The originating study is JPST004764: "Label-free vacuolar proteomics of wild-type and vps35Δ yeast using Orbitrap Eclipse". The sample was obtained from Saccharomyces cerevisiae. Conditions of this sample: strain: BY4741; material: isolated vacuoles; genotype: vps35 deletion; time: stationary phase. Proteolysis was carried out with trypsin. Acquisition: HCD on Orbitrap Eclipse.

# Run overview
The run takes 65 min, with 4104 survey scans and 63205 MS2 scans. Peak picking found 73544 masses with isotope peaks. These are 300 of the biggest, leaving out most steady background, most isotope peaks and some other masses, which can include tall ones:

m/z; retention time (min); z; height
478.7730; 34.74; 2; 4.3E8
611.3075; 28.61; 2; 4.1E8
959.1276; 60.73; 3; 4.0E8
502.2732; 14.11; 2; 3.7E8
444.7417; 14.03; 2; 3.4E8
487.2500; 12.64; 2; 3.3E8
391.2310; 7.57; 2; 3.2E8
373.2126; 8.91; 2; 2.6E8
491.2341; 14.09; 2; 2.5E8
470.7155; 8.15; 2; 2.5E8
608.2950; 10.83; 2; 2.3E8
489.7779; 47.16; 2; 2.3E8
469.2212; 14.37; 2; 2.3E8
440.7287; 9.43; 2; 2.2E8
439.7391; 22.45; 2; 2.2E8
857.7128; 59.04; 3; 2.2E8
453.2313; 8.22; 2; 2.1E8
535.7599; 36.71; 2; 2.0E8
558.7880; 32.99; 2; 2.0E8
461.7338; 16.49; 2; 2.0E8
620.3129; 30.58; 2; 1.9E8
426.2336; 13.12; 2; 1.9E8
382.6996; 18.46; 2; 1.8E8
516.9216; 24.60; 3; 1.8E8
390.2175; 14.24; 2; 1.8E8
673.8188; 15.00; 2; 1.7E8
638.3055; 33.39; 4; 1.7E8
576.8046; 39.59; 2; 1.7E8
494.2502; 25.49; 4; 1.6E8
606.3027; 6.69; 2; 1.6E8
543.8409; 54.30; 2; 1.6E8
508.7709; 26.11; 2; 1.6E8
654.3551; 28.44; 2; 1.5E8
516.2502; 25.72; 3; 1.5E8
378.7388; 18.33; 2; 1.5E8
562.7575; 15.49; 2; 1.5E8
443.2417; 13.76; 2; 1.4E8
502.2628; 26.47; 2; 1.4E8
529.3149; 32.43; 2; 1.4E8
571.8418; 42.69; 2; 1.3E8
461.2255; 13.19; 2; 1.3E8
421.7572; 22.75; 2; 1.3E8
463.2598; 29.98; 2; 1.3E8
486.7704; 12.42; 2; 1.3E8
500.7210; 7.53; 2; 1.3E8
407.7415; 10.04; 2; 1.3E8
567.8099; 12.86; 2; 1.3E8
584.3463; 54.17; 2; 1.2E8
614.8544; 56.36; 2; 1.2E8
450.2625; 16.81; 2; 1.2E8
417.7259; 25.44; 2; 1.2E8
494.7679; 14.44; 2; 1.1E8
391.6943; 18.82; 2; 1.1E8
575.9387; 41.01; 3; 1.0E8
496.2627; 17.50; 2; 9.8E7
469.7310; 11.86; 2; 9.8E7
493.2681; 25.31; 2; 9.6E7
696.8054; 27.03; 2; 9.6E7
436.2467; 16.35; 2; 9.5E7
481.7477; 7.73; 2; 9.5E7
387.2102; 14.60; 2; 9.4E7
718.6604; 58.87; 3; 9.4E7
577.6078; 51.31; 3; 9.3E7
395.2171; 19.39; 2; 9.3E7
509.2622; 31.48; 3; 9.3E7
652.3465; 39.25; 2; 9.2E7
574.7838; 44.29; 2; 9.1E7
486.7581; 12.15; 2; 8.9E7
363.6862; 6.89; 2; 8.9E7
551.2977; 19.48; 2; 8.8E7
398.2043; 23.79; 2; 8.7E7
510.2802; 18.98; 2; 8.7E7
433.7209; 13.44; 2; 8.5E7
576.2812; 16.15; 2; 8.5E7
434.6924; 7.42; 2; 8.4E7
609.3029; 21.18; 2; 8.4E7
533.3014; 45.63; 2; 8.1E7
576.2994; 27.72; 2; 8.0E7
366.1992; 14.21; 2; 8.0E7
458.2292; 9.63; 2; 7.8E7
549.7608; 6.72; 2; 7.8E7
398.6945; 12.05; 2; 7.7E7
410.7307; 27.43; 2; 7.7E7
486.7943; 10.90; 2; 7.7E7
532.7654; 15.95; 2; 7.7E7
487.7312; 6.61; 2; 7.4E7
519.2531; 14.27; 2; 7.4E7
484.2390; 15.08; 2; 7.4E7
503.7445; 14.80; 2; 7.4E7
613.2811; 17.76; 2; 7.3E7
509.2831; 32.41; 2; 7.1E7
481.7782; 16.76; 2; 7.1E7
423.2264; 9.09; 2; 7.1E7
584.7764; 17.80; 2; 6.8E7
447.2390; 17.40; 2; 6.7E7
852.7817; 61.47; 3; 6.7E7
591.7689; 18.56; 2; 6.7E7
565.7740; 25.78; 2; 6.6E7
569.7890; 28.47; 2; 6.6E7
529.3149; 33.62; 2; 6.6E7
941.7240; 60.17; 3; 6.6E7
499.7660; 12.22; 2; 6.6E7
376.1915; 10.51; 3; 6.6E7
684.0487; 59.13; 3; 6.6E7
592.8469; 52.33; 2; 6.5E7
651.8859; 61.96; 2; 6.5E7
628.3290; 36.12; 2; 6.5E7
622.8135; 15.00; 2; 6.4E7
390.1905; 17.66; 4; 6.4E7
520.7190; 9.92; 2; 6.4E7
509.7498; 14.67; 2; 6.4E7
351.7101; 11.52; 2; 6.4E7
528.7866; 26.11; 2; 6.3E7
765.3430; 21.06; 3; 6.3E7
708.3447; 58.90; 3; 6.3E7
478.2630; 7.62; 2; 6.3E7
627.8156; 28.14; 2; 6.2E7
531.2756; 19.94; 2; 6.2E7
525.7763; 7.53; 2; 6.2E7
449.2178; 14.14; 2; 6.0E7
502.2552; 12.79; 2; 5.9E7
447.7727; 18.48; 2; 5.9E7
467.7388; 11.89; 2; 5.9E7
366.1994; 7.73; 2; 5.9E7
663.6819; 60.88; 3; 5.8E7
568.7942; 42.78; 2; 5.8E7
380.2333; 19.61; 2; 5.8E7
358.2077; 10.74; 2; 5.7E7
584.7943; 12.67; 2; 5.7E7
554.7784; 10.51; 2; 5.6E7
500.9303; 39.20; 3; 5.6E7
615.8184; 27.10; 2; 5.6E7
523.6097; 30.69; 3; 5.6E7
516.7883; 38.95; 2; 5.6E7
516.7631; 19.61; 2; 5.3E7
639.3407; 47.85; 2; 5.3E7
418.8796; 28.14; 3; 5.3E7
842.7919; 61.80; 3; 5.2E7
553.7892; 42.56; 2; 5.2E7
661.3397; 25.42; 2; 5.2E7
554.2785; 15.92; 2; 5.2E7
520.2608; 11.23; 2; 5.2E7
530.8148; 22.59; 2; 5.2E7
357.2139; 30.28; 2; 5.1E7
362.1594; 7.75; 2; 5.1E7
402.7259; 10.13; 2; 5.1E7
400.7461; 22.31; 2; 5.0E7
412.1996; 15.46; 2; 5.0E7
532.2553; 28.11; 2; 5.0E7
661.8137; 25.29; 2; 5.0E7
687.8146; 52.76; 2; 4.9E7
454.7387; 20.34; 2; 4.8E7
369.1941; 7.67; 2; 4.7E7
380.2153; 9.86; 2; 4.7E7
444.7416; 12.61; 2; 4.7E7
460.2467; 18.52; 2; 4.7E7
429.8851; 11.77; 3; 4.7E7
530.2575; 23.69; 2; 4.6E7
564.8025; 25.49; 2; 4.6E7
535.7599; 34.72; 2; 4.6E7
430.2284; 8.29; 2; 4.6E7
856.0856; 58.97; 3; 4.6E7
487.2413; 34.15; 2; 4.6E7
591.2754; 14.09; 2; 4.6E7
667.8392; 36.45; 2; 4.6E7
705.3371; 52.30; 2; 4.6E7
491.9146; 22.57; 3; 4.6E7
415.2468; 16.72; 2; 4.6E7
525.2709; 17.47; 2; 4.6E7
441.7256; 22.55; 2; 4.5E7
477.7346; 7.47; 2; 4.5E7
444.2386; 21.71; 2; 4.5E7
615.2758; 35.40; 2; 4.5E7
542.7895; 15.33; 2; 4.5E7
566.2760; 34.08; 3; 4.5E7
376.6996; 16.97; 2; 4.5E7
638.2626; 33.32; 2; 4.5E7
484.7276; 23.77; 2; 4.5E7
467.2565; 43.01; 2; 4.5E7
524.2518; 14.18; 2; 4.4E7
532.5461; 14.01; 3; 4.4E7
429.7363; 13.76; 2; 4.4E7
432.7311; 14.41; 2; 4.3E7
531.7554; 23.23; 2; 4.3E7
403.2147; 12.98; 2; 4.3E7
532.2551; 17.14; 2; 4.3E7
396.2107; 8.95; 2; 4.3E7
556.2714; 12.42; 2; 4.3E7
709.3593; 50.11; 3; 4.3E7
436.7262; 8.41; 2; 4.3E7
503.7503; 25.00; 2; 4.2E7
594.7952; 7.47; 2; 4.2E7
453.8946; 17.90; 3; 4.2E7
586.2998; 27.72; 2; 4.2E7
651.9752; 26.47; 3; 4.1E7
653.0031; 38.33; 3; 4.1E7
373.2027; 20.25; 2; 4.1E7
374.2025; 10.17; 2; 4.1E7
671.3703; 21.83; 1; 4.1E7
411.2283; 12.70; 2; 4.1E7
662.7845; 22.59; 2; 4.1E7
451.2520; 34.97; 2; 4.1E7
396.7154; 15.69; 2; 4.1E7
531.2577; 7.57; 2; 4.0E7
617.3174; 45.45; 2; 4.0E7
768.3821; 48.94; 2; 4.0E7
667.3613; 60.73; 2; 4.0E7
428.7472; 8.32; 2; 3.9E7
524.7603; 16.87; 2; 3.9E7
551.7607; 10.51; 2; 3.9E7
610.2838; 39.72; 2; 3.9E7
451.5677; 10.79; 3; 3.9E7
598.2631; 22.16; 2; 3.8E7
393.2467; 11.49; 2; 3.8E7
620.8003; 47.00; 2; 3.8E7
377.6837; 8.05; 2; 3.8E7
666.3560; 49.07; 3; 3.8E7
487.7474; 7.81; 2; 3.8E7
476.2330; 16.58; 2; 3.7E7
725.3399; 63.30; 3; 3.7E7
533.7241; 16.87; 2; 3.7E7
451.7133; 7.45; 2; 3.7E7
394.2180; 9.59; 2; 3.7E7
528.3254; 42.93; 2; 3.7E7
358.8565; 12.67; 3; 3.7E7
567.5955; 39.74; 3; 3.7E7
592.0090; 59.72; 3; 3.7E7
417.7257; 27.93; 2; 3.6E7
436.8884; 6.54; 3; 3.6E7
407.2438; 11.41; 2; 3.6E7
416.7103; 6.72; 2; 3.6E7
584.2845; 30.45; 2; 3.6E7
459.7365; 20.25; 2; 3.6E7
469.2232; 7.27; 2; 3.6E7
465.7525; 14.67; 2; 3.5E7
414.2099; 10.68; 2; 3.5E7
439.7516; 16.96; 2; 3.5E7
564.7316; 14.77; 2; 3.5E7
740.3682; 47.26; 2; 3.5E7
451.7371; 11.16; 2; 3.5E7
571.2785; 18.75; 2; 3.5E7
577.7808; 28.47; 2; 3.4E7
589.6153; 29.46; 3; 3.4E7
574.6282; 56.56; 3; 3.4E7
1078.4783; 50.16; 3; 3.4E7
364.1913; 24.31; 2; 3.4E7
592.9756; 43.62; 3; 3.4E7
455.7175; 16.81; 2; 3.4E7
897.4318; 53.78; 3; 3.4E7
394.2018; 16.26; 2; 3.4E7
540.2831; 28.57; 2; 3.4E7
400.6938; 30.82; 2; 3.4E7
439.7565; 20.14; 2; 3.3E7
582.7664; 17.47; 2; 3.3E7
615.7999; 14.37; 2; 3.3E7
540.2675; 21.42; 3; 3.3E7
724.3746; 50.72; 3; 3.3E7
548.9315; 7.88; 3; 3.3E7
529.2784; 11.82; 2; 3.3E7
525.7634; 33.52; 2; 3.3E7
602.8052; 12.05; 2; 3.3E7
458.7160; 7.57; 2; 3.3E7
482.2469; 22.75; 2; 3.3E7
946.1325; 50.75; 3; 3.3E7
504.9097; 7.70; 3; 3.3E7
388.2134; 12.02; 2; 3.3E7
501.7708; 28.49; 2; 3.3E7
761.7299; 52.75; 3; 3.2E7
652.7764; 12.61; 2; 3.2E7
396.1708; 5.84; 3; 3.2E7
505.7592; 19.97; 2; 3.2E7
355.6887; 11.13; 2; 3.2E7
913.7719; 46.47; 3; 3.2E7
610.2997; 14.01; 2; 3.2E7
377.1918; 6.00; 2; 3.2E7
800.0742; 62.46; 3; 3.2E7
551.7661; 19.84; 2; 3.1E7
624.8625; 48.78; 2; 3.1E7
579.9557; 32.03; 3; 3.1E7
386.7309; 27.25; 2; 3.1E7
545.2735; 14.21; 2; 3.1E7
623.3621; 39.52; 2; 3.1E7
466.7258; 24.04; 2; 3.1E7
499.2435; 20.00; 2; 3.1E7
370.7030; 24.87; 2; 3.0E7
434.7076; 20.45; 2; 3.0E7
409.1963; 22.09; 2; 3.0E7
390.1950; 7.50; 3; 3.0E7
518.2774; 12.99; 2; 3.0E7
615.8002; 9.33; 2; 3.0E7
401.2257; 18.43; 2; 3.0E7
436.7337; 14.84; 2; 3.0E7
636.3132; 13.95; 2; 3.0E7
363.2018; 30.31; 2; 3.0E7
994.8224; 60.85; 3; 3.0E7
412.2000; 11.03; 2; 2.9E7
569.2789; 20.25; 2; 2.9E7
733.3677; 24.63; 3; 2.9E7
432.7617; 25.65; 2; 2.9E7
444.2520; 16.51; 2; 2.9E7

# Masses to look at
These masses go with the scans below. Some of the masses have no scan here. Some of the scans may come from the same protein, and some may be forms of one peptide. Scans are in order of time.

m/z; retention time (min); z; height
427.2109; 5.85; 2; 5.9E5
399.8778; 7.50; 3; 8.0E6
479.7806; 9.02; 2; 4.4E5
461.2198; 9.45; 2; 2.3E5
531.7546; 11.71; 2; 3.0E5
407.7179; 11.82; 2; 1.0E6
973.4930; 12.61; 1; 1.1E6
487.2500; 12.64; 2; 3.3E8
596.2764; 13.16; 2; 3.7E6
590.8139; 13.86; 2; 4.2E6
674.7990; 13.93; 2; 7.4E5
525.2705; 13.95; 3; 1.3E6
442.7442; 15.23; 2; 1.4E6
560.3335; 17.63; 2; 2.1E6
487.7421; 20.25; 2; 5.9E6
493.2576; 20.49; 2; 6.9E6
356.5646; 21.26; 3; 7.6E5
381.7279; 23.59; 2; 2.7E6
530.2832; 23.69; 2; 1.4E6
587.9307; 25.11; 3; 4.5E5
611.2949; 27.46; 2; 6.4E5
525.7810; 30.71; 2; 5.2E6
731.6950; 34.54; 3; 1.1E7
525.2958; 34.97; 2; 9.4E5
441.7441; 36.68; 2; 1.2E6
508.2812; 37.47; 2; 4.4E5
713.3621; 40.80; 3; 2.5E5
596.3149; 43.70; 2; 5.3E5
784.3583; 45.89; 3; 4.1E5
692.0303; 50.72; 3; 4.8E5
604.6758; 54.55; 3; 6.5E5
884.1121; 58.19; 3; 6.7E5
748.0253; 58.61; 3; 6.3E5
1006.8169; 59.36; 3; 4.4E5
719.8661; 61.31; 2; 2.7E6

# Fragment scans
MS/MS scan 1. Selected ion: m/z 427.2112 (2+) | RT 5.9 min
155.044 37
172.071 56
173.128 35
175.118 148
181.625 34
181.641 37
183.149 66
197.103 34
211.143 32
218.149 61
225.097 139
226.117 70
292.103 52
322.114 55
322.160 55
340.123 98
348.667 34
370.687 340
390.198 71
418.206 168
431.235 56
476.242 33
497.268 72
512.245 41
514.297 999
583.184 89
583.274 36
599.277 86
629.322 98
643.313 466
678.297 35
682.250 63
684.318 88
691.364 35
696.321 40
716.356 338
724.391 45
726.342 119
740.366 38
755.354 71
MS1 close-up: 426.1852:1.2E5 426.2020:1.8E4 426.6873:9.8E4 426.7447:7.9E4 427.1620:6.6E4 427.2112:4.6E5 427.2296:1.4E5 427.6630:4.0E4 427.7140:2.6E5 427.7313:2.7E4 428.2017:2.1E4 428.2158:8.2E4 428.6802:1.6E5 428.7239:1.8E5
Peaks accounted for: y1 = 175.118; y4 = 514.297; y5 = 629.322; y6 = 716.356; b2 = 225.097; b3 = 340.123; y4-NH3 = 497.268; b3-H2O = 322.114; a2 = 197.103; prec-H2O^2 = 418.206; internal-PL-CO = 183.149; internal-PL = 211.143
Proposed sequence: HSDPLER, probability 99%

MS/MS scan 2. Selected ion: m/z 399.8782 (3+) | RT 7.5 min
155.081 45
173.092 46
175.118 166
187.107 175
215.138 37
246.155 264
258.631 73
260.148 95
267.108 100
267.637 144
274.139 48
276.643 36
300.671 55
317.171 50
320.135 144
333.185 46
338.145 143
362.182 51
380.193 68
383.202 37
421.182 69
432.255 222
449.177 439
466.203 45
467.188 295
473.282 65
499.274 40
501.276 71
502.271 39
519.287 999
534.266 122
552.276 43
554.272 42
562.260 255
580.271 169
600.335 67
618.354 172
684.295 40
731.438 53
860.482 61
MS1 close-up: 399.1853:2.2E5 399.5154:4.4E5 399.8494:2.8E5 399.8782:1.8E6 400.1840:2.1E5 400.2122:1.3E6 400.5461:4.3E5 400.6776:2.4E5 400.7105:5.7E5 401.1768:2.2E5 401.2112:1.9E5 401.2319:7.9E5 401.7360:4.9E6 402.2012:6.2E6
Peaks accounted for: y1 = 175.118; y2 = 246.155; y3 = 432.255; y4 = 519.287; y4^2 = 260.148; y5 = 618.354; y6 = 731.438; y7 = 860.482; y8^2 = 499.274; y8^3 = 333.185; b3 = 338.145; b4 = 467.188; b5 = 580.271; y4-H2O = 501.276; b3-H2O = 320.135; b4-H2O = 449.177; b5-H2O = 562.260; a2 = 173.092; a5 = 552.276; internal-VS = 187.107; internal-HE = 267.108; internal-SK(+58.01) = 274.139; internal-HEI-H2O = 362.182; internal-HEI = 380.193
Proposed sequence: EAHEIVSK(+58.01)AR, probability 75%

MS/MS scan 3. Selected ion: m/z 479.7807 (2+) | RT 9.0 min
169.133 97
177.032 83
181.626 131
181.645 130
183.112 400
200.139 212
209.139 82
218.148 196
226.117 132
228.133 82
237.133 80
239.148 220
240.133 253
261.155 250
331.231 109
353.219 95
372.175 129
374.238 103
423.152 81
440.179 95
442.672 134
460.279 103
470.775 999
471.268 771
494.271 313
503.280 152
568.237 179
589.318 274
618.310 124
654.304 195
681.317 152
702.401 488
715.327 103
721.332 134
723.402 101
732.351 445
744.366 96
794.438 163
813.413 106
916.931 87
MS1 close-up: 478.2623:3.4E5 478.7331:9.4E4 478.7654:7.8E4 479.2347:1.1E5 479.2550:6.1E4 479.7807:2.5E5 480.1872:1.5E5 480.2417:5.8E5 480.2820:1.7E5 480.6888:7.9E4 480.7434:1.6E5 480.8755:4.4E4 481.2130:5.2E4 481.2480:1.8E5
Peaks accounted for: y2 = 218.148; y3 = 331.231; y4 = 460.279; y5 = 589.318; y6 = 702.401; y2-H2O = 200.139; b2-H2O = 239.148; b2-NH3 = 240.133; b3-NH3 = 353.219; b6-H2O = 723.402; b7-H2O = 794.438; prec-H2O^2 = 470.775; prec-NH3^2 = 471.268; internal-IEE = 372.175
Proposed sequence: QKIEEIAK, probability 99%

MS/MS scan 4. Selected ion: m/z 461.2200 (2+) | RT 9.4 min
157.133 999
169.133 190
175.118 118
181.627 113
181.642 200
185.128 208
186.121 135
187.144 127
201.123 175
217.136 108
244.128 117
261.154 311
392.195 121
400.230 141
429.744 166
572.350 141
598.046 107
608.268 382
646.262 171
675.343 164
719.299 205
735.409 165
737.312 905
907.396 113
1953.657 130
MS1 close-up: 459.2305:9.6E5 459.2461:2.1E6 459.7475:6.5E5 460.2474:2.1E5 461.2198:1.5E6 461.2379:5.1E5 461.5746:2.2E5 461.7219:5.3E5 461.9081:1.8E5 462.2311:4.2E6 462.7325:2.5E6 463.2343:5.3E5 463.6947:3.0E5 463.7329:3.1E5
Peaks accounted for: y2 = 261.154; y3 = 392.195; y5 = 608.268; y6 = 737.312; b2 = 185.128; y2-NH3 = 244.128; y6-H2O = 719.299; a2 = 157.133
Proposed sequence: AIESEMNK, probability 98%

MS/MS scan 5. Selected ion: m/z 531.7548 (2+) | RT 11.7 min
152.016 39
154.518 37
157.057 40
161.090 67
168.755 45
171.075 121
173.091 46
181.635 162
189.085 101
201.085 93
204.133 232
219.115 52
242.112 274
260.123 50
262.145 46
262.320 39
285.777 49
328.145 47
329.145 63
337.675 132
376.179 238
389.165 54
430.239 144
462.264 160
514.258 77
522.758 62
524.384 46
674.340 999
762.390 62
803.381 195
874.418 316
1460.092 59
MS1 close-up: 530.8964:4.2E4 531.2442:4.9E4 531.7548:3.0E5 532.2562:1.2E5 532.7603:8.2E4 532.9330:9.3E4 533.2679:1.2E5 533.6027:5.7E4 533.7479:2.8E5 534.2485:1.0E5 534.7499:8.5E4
Peaks accounted for: y2 = 262.145; y4 = 462.264; y6 = 674.340; y6^2 = 337.675; y7 = 803.381; y8 = 874.418; b2 = 189.085; b3 = 260.123; b4 = 389.165; b2-H2O = 171.075; b3-H2O = 242.112; a2 = 161.090; internal-TA = 173.091; internal-AE = 201.085
Proposed sequence: STAEPDSLSR, probability 85%

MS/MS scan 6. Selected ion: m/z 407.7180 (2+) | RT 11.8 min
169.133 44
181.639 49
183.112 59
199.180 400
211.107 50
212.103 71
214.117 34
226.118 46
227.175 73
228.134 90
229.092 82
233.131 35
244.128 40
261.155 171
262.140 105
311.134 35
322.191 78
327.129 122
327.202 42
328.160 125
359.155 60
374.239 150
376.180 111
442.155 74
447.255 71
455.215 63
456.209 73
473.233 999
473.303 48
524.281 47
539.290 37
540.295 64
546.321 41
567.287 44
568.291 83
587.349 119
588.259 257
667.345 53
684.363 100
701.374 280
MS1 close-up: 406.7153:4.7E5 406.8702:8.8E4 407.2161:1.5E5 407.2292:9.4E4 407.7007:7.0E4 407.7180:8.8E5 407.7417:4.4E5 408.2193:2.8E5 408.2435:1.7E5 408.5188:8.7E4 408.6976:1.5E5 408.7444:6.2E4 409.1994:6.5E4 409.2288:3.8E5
Peaks accounted for: y2 = 262.140; y3 = 376.180; y4 = 473.233; y5 = 588.259; b2 = 227.175; y2-H2O = 244.128; y3-NH3 = 359.155; y4-NH3 = 456.209; a2 = 199.180; internal-PN = 212.103; internal-DPN = 327.129; internal-DPND = 442.155
Proposed sequence: LLDPNDK, probability 90%

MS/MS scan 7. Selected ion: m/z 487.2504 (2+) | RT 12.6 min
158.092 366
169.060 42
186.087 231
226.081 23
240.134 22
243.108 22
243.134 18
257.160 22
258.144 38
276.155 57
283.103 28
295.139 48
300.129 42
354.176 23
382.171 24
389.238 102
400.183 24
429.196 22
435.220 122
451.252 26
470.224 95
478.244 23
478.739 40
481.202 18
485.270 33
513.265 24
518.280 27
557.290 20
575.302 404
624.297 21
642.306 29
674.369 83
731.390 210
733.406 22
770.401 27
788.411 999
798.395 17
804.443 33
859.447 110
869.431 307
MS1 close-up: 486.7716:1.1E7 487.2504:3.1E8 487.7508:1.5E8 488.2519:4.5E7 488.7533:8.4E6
Peaks accounted for: y2 = 276.155; y3 = 389.238; y4 = 518.280; y5 = 575.302; y6 = 674.369; y7 = 731.390; y8 = 788.411; y9 = 859.447; b2 = 186.087; b3 = 243.108; b4 = 300.129; y2-H2O = 258.144; y5-H2O = 557.290; y8-H2O = 770.401; b2-NH3 = 169.060; b3-NH3 = 226.081; b4-NH3 = 283.103; b5-NH3 = 382.171; a2 = 158.092; prec-H2O^2 = 478.244; prec-NH3^2 = 478.739; internal-EL = 243.134; internal-GELE = 429.196
Proposed sequence: NAGGVGELEK, probability 99%

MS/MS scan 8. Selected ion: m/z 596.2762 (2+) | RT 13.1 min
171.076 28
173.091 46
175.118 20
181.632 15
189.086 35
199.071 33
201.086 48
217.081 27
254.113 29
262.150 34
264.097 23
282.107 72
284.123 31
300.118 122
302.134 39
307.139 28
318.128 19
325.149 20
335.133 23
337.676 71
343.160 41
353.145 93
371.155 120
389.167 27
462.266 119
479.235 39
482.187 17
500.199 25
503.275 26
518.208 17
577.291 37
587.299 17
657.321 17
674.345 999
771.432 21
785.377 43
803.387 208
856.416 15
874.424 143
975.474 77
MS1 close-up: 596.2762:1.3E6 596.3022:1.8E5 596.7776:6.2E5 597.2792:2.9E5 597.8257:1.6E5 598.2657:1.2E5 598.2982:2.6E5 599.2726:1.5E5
Relative to scan 5, the neutral mass is about 129.04 Da heavier. Recurring here: scan 5's y2, y4, y6, y6^2, y7 and y8. Moved by the same mass: that scan's b2 to 318.128 (b3 here), b3 to 389.167 (b4 here), b4 to 518.208 (b5 here).
Peaks accounted for: y1 = 175.118; y2 = 262.150; y4 = 462.266; y5 = 577.291; y6 = 674.345; y6^2 = 337.676; y7 = 803.387; y8 = 874.424; y9 = 975.474; b2 = 217.081; b3 = 318.128; b4 = 389.167; b5 = 518.208; y6-NH3 = 657.321; y7-H2O = 785.377; y8-H2O = 856.416; y9-H2O^2 = 479.235; b2-H2O = 199.071; b3-H2O = 300.118; b4-H2O = 371.155; b5-H2O = 500.199; a2 = 189.086; internal-TA = 173.091; internal-AE = 201.086; internal-TAE-H2O = 284.123; internal-TAE = 302.134
Proposed sequence: ESTAEPDSLSR, probability 99%

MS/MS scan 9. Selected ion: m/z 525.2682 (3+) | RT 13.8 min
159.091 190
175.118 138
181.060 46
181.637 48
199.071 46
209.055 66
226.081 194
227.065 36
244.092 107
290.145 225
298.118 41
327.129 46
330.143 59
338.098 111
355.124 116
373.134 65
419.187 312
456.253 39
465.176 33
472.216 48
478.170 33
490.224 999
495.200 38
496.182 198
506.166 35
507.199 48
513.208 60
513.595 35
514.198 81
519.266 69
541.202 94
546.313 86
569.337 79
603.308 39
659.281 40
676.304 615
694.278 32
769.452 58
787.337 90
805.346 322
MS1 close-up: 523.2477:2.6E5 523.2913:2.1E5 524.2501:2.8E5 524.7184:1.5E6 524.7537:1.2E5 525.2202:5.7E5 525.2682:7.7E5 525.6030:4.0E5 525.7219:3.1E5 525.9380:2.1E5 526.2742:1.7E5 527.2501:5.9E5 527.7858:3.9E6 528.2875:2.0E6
Peaks accounted for: y4 = 456.253; y5 = 569.337; y7 = 769.452; y10^2 = 546.313; b7 = 805.346; b2-H2O = 199.071; b4-H2O = 465.176; b6-H2O = 659.281; b6-H2O^2 = 330.143; b7-H2O = 787.337; prec-H2O^3 = 519.266
Proposed sequence: ESEHPPQSILHTAK, probability 90%
Further peaks fit a co-eluting peptide: ENEWAEDR, charge 2, m/z 524.72; its peaks: y1 = 175.118; b2 = 244.092; y2 = 290.145; b3 = 373.134; y3 = 419.187; y4 = 490.224; y5 = 676.304

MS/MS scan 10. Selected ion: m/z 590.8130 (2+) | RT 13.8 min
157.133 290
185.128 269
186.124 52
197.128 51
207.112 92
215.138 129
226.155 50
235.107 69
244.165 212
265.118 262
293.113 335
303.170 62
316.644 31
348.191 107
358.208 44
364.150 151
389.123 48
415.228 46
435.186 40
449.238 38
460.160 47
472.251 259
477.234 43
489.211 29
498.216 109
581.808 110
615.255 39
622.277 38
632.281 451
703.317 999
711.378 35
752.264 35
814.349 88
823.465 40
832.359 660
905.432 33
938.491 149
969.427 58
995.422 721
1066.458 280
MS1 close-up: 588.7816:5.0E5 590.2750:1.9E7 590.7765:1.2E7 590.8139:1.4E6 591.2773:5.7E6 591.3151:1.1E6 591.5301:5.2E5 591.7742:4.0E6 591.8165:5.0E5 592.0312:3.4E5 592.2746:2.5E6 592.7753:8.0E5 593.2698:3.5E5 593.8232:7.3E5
Peaks accounted for: y6 = 823.465; y7 = 938.491; y1-H2O = 186.124; a2 = 215.138; prec-H2O^2 = 581.808
Proposed sequence: EIDSYKIQK(+57.02), probability 25%; EIDSYK(+57.02)IQK, probability 15%; LESFLDKNSK, probability 5%

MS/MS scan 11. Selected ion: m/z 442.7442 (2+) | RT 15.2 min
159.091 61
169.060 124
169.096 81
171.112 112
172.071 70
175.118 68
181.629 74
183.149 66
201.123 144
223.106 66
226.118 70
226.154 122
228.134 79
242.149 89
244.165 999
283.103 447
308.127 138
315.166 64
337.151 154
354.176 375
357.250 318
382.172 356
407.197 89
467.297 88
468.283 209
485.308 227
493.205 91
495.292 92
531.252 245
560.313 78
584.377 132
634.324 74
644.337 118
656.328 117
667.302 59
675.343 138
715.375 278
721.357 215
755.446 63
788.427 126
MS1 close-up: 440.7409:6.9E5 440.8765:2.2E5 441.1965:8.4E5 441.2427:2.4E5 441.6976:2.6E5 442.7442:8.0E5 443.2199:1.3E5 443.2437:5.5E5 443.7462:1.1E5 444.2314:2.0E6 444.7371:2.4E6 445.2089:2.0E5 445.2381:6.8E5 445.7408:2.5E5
Peaks accounted for: y2 = 244.165; y3 = 357.250; y4 = 485.308; y5 = 584.377; y7 = 755.446; y2-H2O = 226.154; y4-H2O = 467.297; y4-NH3 = 468.283; b2-H2O = 169.060; b3-H2O = 283.103; b4-H2O = 382.172; b7-NH3 = 721.357; internal-GN = 172.071; internal-VQ = 228.134; internal-QL = 242.149
Proposed sequence: EGNVQLPK, probability 99%

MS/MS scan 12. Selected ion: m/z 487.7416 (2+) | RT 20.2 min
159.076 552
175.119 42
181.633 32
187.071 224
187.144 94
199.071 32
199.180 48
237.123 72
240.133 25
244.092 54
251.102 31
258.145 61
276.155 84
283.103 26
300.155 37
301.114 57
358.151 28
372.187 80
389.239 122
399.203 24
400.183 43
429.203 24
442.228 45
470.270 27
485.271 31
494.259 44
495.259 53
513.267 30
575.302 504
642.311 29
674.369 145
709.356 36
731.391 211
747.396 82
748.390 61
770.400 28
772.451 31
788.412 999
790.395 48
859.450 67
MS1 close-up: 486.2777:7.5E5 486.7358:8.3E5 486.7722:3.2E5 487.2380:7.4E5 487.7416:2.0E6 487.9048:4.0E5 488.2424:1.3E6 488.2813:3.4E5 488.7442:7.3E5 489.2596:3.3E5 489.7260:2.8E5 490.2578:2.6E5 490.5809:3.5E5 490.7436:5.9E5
Compared with scan 7, this peptide measures about 0.98 Da heavier. The peaks in common include scan 7's y2, y3, y5, y6, y7, y8 and y9. Shifted by that mass: that scan's b2 to 187.071, b3 to 244.092, b4 to 301.114.
Peaks accounted for: y2 = 276.155; y3 = 389.239; y5 = 575.302; y6 = 674.369; y7 = 731.391; y8 = 788.412; y9 = 859.450; b2 = 187.071; b3 = 244.092; b4 = 301.114; b5 = 400.183; y2-H2O = 258.145; y8-H2O = 770.400; b4-H2O = 283.103; a2 = 159.076; a5 = 372.187; internal-GEL = 300.155
Proposed sequence: N(+0.98)AGGVGELEK, probability 99%

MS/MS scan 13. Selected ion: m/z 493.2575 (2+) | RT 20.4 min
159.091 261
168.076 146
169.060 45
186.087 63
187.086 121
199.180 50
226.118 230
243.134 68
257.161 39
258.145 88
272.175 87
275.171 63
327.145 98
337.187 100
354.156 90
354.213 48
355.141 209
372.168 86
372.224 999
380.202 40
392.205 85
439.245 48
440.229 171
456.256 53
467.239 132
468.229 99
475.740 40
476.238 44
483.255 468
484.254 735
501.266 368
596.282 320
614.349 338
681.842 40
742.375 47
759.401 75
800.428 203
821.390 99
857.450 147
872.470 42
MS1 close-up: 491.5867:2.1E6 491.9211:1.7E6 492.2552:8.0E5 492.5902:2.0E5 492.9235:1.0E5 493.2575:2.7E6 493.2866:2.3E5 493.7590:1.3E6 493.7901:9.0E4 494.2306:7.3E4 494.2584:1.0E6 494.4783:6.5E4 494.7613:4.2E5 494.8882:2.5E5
Peaks accounted for: y2 = 275.171; y3 = 372.224; y4 = 501.266; y5 = 614.349; y6 = 800.428; y7 = 857.450; b2 = 186.087; b3 = 372.168; y2-H2O = 257.161; y2-NH3 = 258.145; y3-H2O = 354.213; y4-H2O = 483.255; y6-NH3^2 = 392.205; b2-H2O = 168.076; b2-NH3 = 169.060; b3-H2O = 354.156; b3-NH3 = 355.141; b4-H2O = 467.239; b5-H2O = 596.282; b7-H2O = 821.390; prec-H2O^2 = 484.254; internal-PQ = 226.118; internal-IE = 243.134; Imm-W = 159.091
Proposed sequence: QGWIEPQK, probability 99%

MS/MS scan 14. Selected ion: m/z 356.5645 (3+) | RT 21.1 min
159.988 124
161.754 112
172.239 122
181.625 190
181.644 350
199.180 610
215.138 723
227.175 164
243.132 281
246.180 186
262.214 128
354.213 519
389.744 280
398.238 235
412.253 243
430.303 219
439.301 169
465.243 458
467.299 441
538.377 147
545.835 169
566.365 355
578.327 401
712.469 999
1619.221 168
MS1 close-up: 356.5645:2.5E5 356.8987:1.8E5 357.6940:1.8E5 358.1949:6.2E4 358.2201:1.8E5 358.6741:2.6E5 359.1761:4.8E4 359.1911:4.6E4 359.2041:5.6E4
Peaks accounted for: no assignments
Proposed sequence: none found

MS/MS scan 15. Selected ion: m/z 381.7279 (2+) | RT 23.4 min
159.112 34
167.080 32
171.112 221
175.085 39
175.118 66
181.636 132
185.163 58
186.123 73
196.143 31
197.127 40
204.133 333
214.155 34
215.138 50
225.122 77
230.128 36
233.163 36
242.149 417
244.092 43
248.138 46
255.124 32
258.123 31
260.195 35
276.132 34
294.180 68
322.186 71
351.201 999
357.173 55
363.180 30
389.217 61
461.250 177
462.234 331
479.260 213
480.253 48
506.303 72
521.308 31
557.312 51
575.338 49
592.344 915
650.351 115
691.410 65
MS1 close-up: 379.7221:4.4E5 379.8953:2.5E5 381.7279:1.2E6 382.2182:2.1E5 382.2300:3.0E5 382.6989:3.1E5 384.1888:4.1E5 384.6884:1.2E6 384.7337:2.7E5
Peaks accounted for: y2 = 204.133; y3 = 351.201; y4 = 479.260; y5 = 592.344; y6 = 691.410; b2 = 171.112; y2-H2O = 186.123; y4-H2O = 461.250; y4-NH3 = 462.234; internal-LQ-CO = 214.155; internal-LQ = 242.149; internal-QF-CO = 248.138; internal-QF = 276.132; internal-LQF = 389.217
Proposed sequence: AVLQFGK, probability 99%

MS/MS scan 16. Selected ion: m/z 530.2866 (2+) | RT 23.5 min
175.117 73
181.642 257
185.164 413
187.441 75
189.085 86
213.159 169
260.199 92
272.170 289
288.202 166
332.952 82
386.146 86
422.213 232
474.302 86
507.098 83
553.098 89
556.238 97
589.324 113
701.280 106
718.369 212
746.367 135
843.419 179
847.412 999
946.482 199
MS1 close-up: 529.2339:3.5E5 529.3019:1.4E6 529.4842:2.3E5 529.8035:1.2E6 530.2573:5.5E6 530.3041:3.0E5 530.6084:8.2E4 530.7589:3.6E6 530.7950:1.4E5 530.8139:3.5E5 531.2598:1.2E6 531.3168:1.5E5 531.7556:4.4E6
Peaks accounted for: y1 = 175.117; y4 = 474.302; y5 = 589.324; y6 = 718.369; y7 = 847.412; y8 = 946.482; b2 = 213.159; a2 = 185.164
Proposed sequence: IVEEDIVSR, probability 99%

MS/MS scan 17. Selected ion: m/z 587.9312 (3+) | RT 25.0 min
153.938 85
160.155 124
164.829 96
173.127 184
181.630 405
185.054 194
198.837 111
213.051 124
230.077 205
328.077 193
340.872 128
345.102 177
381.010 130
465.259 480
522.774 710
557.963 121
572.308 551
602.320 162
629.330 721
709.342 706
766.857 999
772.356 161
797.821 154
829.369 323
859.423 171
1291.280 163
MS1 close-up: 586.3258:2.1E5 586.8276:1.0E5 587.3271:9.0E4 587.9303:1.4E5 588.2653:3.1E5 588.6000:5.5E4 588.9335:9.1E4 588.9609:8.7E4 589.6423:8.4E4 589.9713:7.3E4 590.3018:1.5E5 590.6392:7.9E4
Peaks accounted for: y7^2 = 465.259; y8^2 = 522.774; y9^2 = 572.308; y10^2 = 629.330; y11^2 = 709.342; y12^2 = 766.857; b2 = 230.077; b3 = 345.102; b2-NH3 = 213.051; b3-NH3 = 328.077
Proposed sequence: DNDC(+57.02)NVDLIENERR, probability 90%

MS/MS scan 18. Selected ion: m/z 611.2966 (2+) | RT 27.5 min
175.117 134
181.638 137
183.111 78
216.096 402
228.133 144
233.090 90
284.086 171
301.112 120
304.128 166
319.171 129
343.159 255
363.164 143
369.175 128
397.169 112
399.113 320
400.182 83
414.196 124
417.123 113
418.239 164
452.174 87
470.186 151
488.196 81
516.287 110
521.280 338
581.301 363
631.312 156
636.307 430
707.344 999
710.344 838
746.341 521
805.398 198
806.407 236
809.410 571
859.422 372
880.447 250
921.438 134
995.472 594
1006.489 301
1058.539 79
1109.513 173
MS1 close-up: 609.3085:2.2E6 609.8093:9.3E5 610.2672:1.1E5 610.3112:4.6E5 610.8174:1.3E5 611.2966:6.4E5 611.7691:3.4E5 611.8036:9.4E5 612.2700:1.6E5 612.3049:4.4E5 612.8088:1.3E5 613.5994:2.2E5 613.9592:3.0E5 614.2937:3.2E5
Peaks accounted for: y1 = 175.117; y4 = 516.287; y5 = 631.312; y6 = 746.341; y7 = 859.422; y8 = 1006.489; b2 = 216.096; b3 = 363.164
Proposed sequence: TNFLDDNQVR, probability 99%

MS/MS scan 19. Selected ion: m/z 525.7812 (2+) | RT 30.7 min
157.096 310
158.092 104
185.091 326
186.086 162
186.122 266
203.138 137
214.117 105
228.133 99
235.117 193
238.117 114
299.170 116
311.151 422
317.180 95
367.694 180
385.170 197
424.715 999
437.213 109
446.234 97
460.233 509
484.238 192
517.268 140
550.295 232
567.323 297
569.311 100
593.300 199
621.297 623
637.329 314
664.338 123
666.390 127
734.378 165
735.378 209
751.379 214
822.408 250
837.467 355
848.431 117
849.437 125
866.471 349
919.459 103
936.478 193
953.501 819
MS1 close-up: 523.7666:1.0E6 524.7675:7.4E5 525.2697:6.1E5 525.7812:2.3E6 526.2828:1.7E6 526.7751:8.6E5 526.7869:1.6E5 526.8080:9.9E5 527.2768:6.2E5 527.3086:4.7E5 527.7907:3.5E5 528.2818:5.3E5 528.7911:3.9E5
Peaks accounted for: y2 = 203.138; y3 = 317.180; y5 = 567.323; y6 = 666.390; y8 = 866.471; y9 = 953.501; b2 = 185.091; b4 = 385.170; b5 = 484.238; b6 = 621.297; b6^2 = 311.151; b7 = 734.378; b7^2 = 367.694; b8^2 = 424.715; b9 = 919.459; b9^2 = 460.233; y3-H2O = 299.170; y5-NH3 = 550.295; y8-NH3 = 849.437; y9-NH3 = 936.478; b3-H2O = 238.117; a2 = 157.096; a3 = 228.133; a6 = 593.300; prec-NH3^2 = 517.268; internal-NA-CO = 158.092; internal-NA = 186.086; internal-AEVH = 437.213
Proposed sequence: PSAEVHINAL, probability 99%

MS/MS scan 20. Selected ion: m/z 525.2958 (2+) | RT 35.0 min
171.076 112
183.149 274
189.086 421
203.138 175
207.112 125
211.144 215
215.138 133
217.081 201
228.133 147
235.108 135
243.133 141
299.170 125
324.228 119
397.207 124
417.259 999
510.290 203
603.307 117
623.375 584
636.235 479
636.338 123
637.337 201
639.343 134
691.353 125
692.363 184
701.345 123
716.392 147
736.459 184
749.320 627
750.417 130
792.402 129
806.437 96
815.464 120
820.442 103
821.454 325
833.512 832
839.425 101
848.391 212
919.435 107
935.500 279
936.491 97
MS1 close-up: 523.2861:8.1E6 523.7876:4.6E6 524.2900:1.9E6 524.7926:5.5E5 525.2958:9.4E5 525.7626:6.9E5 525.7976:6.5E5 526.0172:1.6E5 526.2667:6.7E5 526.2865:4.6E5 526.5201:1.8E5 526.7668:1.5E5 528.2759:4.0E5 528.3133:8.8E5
Peaks accounted for: y3 = 397.207; y4 = 510.290; y5 = 623.375; y6 = 736.459; y7 = 833.512; y7^2 = 417.259; b2 = 217.081; a2 = 189.086; internal-PII = 324.228
Proposed sequence: SEPIILSYK, probability 99%

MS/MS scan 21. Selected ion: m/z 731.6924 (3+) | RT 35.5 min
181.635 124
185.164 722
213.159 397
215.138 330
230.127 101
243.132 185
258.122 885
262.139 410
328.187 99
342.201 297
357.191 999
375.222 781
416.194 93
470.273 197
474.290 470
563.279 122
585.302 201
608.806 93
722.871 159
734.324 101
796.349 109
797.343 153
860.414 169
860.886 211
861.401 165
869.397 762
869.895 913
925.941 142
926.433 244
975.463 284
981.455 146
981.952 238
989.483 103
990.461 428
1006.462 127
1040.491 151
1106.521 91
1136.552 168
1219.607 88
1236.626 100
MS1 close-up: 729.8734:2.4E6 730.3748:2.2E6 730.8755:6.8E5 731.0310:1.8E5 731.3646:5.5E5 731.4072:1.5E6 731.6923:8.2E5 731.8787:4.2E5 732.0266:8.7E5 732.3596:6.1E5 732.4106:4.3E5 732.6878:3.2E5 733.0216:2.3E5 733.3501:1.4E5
Peaks accounted for: y10 = 1006.462; y12^2 = 608.806; y19^2 = 975.463; b2 = 243.132; y17-H2O^2 = 869.397; y17-NH3^2 = 869.895; a2 = 215.138
Proposed sequence: IEPPAMHAEPLDTDESAVAAK at M+1, probability 30%; LVPGKLTIDESNPQDC(+57.02)NHR, probability 10%
The fragments do not clearly separate these candidates.

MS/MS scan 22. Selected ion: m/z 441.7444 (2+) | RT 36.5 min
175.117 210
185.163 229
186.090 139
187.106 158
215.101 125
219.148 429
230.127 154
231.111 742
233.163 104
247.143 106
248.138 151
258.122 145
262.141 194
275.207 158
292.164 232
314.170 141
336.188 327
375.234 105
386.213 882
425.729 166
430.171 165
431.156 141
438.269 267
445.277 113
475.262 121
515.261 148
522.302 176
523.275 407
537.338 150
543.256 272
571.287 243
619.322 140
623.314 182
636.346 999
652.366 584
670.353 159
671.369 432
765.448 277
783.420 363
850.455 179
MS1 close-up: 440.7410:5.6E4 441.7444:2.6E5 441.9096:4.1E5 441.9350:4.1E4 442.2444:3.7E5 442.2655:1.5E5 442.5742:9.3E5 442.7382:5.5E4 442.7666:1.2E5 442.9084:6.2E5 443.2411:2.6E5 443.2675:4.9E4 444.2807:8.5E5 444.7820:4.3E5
Peaks accounted for: y1 = 175.117; y3 = 375.234; y4 = 522.302; y5 = 636.346; y6 = 783.420; b2 = 247.143; y5-NH3 = 619.322; a2 = 219.148
Proposed sequence: VFNFISR, probability 98%

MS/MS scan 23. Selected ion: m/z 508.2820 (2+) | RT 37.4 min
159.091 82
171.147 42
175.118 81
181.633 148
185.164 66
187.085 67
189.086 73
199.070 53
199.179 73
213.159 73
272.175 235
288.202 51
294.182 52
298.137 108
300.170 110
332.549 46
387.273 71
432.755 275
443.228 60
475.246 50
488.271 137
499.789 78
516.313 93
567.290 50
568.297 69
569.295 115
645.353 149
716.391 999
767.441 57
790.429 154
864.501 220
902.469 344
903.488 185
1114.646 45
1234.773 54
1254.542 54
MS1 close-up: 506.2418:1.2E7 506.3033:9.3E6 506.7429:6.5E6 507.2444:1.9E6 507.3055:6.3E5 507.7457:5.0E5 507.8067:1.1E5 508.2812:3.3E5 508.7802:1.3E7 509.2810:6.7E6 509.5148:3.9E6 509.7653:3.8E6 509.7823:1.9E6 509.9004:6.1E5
Peaks accounted for: y1 = 175.118; y2 = 288.202; y3 = 387.273; y4 = 516.313; y5 = 645.353; y6 = 716.391; y7 = 902.469; b2 = 300.170; y7-NH3^2 = 443.228; a2 = 272.175; internal-VI-CO = 185.164; internal-VI = 213.159; Imm-W = 159.091
Proposed sequence: IWAEEVIR, probability 99%

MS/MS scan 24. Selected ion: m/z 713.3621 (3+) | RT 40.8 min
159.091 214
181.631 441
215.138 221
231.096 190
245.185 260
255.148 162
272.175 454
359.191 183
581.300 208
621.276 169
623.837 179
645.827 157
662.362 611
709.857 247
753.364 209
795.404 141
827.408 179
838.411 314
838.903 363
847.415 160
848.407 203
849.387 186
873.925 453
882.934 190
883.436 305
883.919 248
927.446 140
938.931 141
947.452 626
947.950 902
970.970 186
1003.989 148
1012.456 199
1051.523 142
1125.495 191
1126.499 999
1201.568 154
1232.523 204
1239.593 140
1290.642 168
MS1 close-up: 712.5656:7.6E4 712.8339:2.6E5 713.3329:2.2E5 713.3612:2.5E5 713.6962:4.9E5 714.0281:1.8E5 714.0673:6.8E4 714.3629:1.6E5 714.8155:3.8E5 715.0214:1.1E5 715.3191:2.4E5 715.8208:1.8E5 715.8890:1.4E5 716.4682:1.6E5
Peaks accounted for: y2 = 245.185; b6 = 662.362; b11^2 = 581.300; b12 = 1290.642; b12^2 = 645.827; b13^2 = 709.857; b14^2 = 753.364; b16^2 = 847.415; b17^2 = 882.934; b18^2 = 947.452; b19^2 = 1003.989; y18-H2O^2 = 947.950; b16-H2O^2 = 838.411; b16-NH3^2 = 838.903; b17-H2O^2 = 873.925; b18-NH3^2 = 938.931; b17^2 13C = 883.436
Proposed sequence: KPIHADPPSFAEQSTSAEIL, probability 90%

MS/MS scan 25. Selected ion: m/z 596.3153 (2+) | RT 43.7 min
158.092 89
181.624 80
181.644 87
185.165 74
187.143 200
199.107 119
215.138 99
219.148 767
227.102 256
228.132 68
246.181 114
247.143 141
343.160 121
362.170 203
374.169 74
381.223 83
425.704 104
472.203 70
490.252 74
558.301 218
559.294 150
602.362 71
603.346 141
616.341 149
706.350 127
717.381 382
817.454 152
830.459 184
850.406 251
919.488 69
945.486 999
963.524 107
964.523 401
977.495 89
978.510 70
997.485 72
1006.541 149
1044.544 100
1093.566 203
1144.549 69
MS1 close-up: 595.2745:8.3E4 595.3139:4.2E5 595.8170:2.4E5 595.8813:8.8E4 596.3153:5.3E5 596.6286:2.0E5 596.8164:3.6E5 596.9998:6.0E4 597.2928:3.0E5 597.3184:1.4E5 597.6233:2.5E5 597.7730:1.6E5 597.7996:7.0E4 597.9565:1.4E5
Peaks accounted for: y2 = 246.181; y4 = 490.252; y6 = 717.381; y7 = 830.459; y8 = 945.486; y9 = 1044.544; b2 = 247.143; b3 = 362.170; a2 = 219.148; internal-IN = 228.132; internal-DIN = 343.160; internal-NIED = 472.203
Proposed sequence: FVDINIEDVK, probability 99%

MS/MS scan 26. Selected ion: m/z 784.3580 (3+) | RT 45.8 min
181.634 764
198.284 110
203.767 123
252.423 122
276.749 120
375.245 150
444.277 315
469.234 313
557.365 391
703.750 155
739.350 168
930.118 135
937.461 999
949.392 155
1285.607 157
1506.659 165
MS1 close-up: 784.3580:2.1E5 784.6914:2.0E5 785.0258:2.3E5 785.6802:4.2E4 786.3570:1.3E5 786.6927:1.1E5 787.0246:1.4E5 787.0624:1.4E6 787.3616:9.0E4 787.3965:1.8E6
Peaks accounted for: y7 = 739.350; y9 = 937.461; y9^2 = 469.234; y12 = 1285.607
Proposed sequence: VGYFSM(+15.99)HDINSFPTESGFATK, probability 60%

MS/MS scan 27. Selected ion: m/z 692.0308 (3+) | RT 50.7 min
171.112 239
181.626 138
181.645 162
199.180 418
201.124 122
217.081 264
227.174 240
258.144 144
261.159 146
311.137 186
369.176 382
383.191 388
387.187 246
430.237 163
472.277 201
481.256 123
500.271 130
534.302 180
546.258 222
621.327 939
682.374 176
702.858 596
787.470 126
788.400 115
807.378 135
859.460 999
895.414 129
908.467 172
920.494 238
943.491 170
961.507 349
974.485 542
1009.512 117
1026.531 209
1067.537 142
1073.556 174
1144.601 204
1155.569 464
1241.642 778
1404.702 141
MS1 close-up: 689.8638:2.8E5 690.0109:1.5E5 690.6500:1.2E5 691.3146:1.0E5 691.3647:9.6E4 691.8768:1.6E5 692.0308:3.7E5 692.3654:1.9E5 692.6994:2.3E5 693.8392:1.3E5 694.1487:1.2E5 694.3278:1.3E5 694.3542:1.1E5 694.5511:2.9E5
Peaks accounted for: y4 = 534.302; y7 = 859.460; y7^2 = 430.237; y8 = 974.485; y9 = 1073.556; y10 = 1144.601; y11 = 1241.642; y11^2 = 621.327; y12 = 1404.702; y12^2 = 702.858; b2 = 171.112; b3 = 258.144; b4 = 387.187; b5 = 500.271; y17-H2O^2 = 943.491; b4-H2O = 369.176; a5 = 472.277; internal-IS = 201.124; internal-SE = 217.081; internal-PAVD = 383.191
Proposed sequence: GISELGIYPAVDPLDSK(+57.02)SR, probability 70%

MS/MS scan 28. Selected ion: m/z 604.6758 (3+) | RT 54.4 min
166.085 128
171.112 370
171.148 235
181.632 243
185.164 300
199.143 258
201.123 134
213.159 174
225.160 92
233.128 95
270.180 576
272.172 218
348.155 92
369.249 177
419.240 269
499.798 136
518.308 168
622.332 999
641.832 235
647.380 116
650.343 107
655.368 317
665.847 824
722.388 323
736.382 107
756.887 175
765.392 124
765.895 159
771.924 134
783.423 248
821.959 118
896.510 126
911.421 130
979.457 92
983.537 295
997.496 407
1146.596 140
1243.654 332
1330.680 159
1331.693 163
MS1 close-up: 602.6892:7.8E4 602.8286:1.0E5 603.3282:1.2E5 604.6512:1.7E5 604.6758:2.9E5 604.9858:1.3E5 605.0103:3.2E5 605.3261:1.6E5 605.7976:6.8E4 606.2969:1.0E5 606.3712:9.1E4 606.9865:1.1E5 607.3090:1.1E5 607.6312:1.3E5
Peaks accounted for: y2 = 272.172; y3 = 419.240; y4 = 518.308; y5 = 655.368; y6 = 783.423; y7 = 896.510; y8 = 983.537; y9 = 1146.596; y10 = 1243.654; y10^2 = 622.332; y11 = 1330.680; y11^2 = 665.847; y12^2 = 722.388; y13^2 = 771.924; b2 = 171.112; b3 = 270.180; b4 = 369.249; internal-VV-CO = 171.148; internal-VL-CO = 185.164; internal-VV = 199.143; internal-LS = 201.123; internal-VL = 213.159; internal-SPY = 348.155; y11 13C = 1331.693
Proposed sequence: AVVVLSPYSLQHVFPR, probability 99%

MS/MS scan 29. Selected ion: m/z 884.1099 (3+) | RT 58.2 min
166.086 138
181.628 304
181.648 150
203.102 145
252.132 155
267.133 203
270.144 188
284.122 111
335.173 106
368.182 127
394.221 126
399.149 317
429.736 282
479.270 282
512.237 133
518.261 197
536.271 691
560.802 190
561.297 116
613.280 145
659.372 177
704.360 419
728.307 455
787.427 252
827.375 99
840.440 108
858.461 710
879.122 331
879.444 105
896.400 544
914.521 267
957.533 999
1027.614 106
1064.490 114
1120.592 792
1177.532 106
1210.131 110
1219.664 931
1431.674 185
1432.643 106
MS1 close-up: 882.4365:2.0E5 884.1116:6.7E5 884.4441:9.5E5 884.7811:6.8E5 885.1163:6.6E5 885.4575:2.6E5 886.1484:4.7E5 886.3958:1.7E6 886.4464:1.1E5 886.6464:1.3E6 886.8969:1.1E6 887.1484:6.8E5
Peaks accounted for: y1 = 166.086; y2 = 267.133; y3 = 368.182; y5 = 536.271; y7 = 704.360; y14 = 1431.674; b7 = 659.372; b8 = 787.427; b8^2 = 394.221; b9 = 858.461; b9^2 = 429.736; b10 = 957.533; b10^2 = 479.270; b11 = 1120.592; b11^2 = 560.802; b12 = 1219.664; y5-H2O = 518.261; internal-TT = 203.102; internal-PAT-H2O = 252.132; internal-PAT = 270.144; internal-PAD = 284.122; internal-PADD = 399.149; internal-PADDL = 512.237; internal-PADDLT = 613.280
Proposed sequence: KGSVTSVQAVYVPADDLTDPAPATTF, probability 90%

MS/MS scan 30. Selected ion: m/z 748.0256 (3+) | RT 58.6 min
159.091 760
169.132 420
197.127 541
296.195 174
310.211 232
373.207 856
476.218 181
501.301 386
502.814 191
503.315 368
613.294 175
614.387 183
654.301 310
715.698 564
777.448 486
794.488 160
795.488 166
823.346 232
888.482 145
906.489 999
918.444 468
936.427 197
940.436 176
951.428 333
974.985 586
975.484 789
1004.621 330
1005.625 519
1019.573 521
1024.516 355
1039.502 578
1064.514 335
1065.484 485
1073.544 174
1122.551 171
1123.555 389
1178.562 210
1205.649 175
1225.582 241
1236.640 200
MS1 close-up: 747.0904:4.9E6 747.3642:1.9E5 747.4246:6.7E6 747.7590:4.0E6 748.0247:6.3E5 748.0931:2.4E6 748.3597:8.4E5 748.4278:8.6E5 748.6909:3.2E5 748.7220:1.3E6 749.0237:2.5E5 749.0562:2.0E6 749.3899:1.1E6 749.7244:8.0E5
Peaks accounted for: y7 = 823.346; y8 = 936.427; y9 = 1065.484; y10 = 1178.562; b6 = 654.301; b9 = 951.428; b9^2 = 476.218; b10 = 1064.514; Imm-W = 159.091
Proposed sequence: VHGSSWPAELIELC(+57.02)QMADAK, probability 90%
Further peaks fit a co-eluting peptide: VPVLSQDEGNWLEYLKPEK, charge 3, m/z 748.72; its peaks: b2 = 197.127; b3 = 296.195; y3 = 373.207; y4 = 501.301; y5 = 614.387; y6 = 777.448; y7 = 906.489; y8 = 1019.573; b10 = 1039.502; y9 = 1205.649; b11 = 1225.582

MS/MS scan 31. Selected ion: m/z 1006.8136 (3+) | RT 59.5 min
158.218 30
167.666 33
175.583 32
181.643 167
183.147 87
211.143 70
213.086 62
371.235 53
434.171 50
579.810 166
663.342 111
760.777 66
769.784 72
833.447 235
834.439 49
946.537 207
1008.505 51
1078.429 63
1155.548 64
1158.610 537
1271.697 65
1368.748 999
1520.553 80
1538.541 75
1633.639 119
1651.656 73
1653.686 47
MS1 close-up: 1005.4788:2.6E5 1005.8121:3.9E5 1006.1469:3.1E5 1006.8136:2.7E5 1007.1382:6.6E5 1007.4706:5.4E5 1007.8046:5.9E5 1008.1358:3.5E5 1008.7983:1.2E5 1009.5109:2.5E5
Peaks accounted for: no assignments
Proposed sequence: none found

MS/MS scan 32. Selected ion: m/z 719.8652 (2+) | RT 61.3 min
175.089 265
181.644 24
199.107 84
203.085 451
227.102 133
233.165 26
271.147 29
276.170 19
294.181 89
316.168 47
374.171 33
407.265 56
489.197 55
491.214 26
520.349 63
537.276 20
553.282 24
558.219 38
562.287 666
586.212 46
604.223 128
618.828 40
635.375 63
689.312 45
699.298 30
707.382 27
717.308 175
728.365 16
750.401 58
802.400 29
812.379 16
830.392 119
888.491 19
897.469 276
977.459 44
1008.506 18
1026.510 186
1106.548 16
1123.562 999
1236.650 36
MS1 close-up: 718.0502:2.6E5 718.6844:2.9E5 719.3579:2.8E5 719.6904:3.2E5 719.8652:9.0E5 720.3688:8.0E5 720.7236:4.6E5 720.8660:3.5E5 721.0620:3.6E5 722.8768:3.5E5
Peaks accounted for: y2 = 294.181; y3 = 407.265; y4 = 520.349; y5 = 635.375; y6 = 750.401; y7 = 897.469; y8 = 1026.510; y9 = 1123.562; y9^2 = 562.287; y10 = 1236.650; y10^2 = 618.828; b2 = 203.085; b3 = 316.168; y2-H2O = 276.170; y8-H2O = 1008.506; y9-NH3 = 1106.548; y9-H2O^2 = 553.282; a2 = 175.089; internal-PE-CO = 199.107; internal-PE = 227.102; internal-PEF = 374.171; internal-PEFD = 489.197; internal-FDDI = 491.214; internal-PEFDD = 604.223; internal-PEFDDI = 717.308
Proposed sequence: AMIPEFDDIIFK, probability 99%

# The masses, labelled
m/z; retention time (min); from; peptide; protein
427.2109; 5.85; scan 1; HSDPLER; HOS3
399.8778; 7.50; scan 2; EAHEIVSK(+58.01)AR (uncertain); VMA10, if the peptide is right
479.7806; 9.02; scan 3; QKIEEIAK; DST1
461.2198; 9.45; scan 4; AIESEMNK; DST1
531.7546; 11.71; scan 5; STAEPDSLSR; NVJ1
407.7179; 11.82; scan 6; LLDPNDK; DAK1
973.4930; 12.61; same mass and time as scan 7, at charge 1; NAGGVGELEK; VMA10
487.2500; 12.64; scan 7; NAGGVGELEK; VMA10
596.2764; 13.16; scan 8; ESTAEPDSLSR; NVJ1
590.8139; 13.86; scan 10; EIDSYKIQK(+57.02) (only a guess); VMA10, if the peptide is right
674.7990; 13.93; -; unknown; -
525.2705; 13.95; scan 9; ESEHPPQSILHTAK; DST1
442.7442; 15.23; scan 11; EGNVQLPK; NET1
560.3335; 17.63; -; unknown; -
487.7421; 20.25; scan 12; N(+0.98)AGGVGELEK; VMA10
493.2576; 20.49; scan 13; QGWIEPQK; NVJ1
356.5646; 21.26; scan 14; unknown; -
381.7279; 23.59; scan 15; AVLQFGK; NVJ1
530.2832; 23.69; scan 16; IVEEDIVSR; NET1
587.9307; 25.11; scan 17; DNDC(+57.02)NVDLIENERR; NVJ1
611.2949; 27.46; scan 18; TNFLDDNQVR; NET1
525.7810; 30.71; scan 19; PSAEVHINAL; VMA10
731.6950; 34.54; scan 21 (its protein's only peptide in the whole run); IEPPAMHAEPLDTDESAVAAK at M+1 (only a guess); CAC2, if the peptide is right (rests on one peptide)
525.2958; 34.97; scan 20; SEPIILSYK; NVJ1
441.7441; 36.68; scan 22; VFNFISR; NVJ1
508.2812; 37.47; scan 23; IWAEEVIR; HOS3
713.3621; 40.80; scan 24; KPIHADPPSFAEQSTSAEIL; ATP2
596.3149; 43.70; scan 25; FVDINIEDVK; ORC1
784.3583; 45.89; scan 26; VGYFSM(+15.99)HDINSFPTESGFATK (uncertain); HOS3, if the peptide is right
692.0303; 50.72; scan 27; GISELGIYPAVDPLDSK(+57.02)SR (uncertain); ATP2, if the peptide is right
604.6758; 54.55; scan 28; AVVVLSPYSLQHVFPR; HOS3
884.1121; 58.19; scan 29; KGSVTSVQAVYVPADDLTDPAPATTF; ATP2
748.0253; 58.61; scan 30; VHGSSWPAELIELC(+57.02)QMADAK; HOS3
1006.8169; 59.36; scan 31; unknown; -
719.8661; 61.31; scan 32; AMIPEFDDIIFK; HOS3

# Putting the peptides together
- Scans 1, 23, 28, 30 and 32: 5 peptides of Histone deacetylase HOS3 (HOS3, Q02959). These scans cover residues 5-11, 42-57, 113-132, 474-481 and 485-496 of its 697 residues. Scan 26 may belong here too.
- Scans 3, 4 and 9: 3 peptides of Transcription elongation factor S-II (DST1, P07273). These scans cover residues 163-184 and 243-250 of its 309 residues.
- Scans 5, 8, 13, 15, 17, 20 and 22: 7 peptides of Nucleus-vacuole junction protein 1 (NVJ1, P38881). These scans cover residues 34-41, 79-85, 124-137, 147-153, 156-164 and 249-259 of its 321 residues.
- Scans 7, 12 and 19: 2 peptides of V-type proton ATPase subunit G (VMA10, P48836). These scans cover residues 61-70 and 105-114 of its 114 residues. Scans 2 and 10 may belong here too.
- Scans 11, 16 and 18: 3 peptides of Nucleolar protein NET1 (NET1, P47035). These scans cover residues 271-279, 520-529 and 935-942 of its 1189 residues.
- Scans 24 and 29: 2 peptides of ATP synthase subunit beta, mitochondrial (ATP2, P00830). These scans cover residues 148-167 and 334-359 of its 511 residues. Scan 27 may belong here too.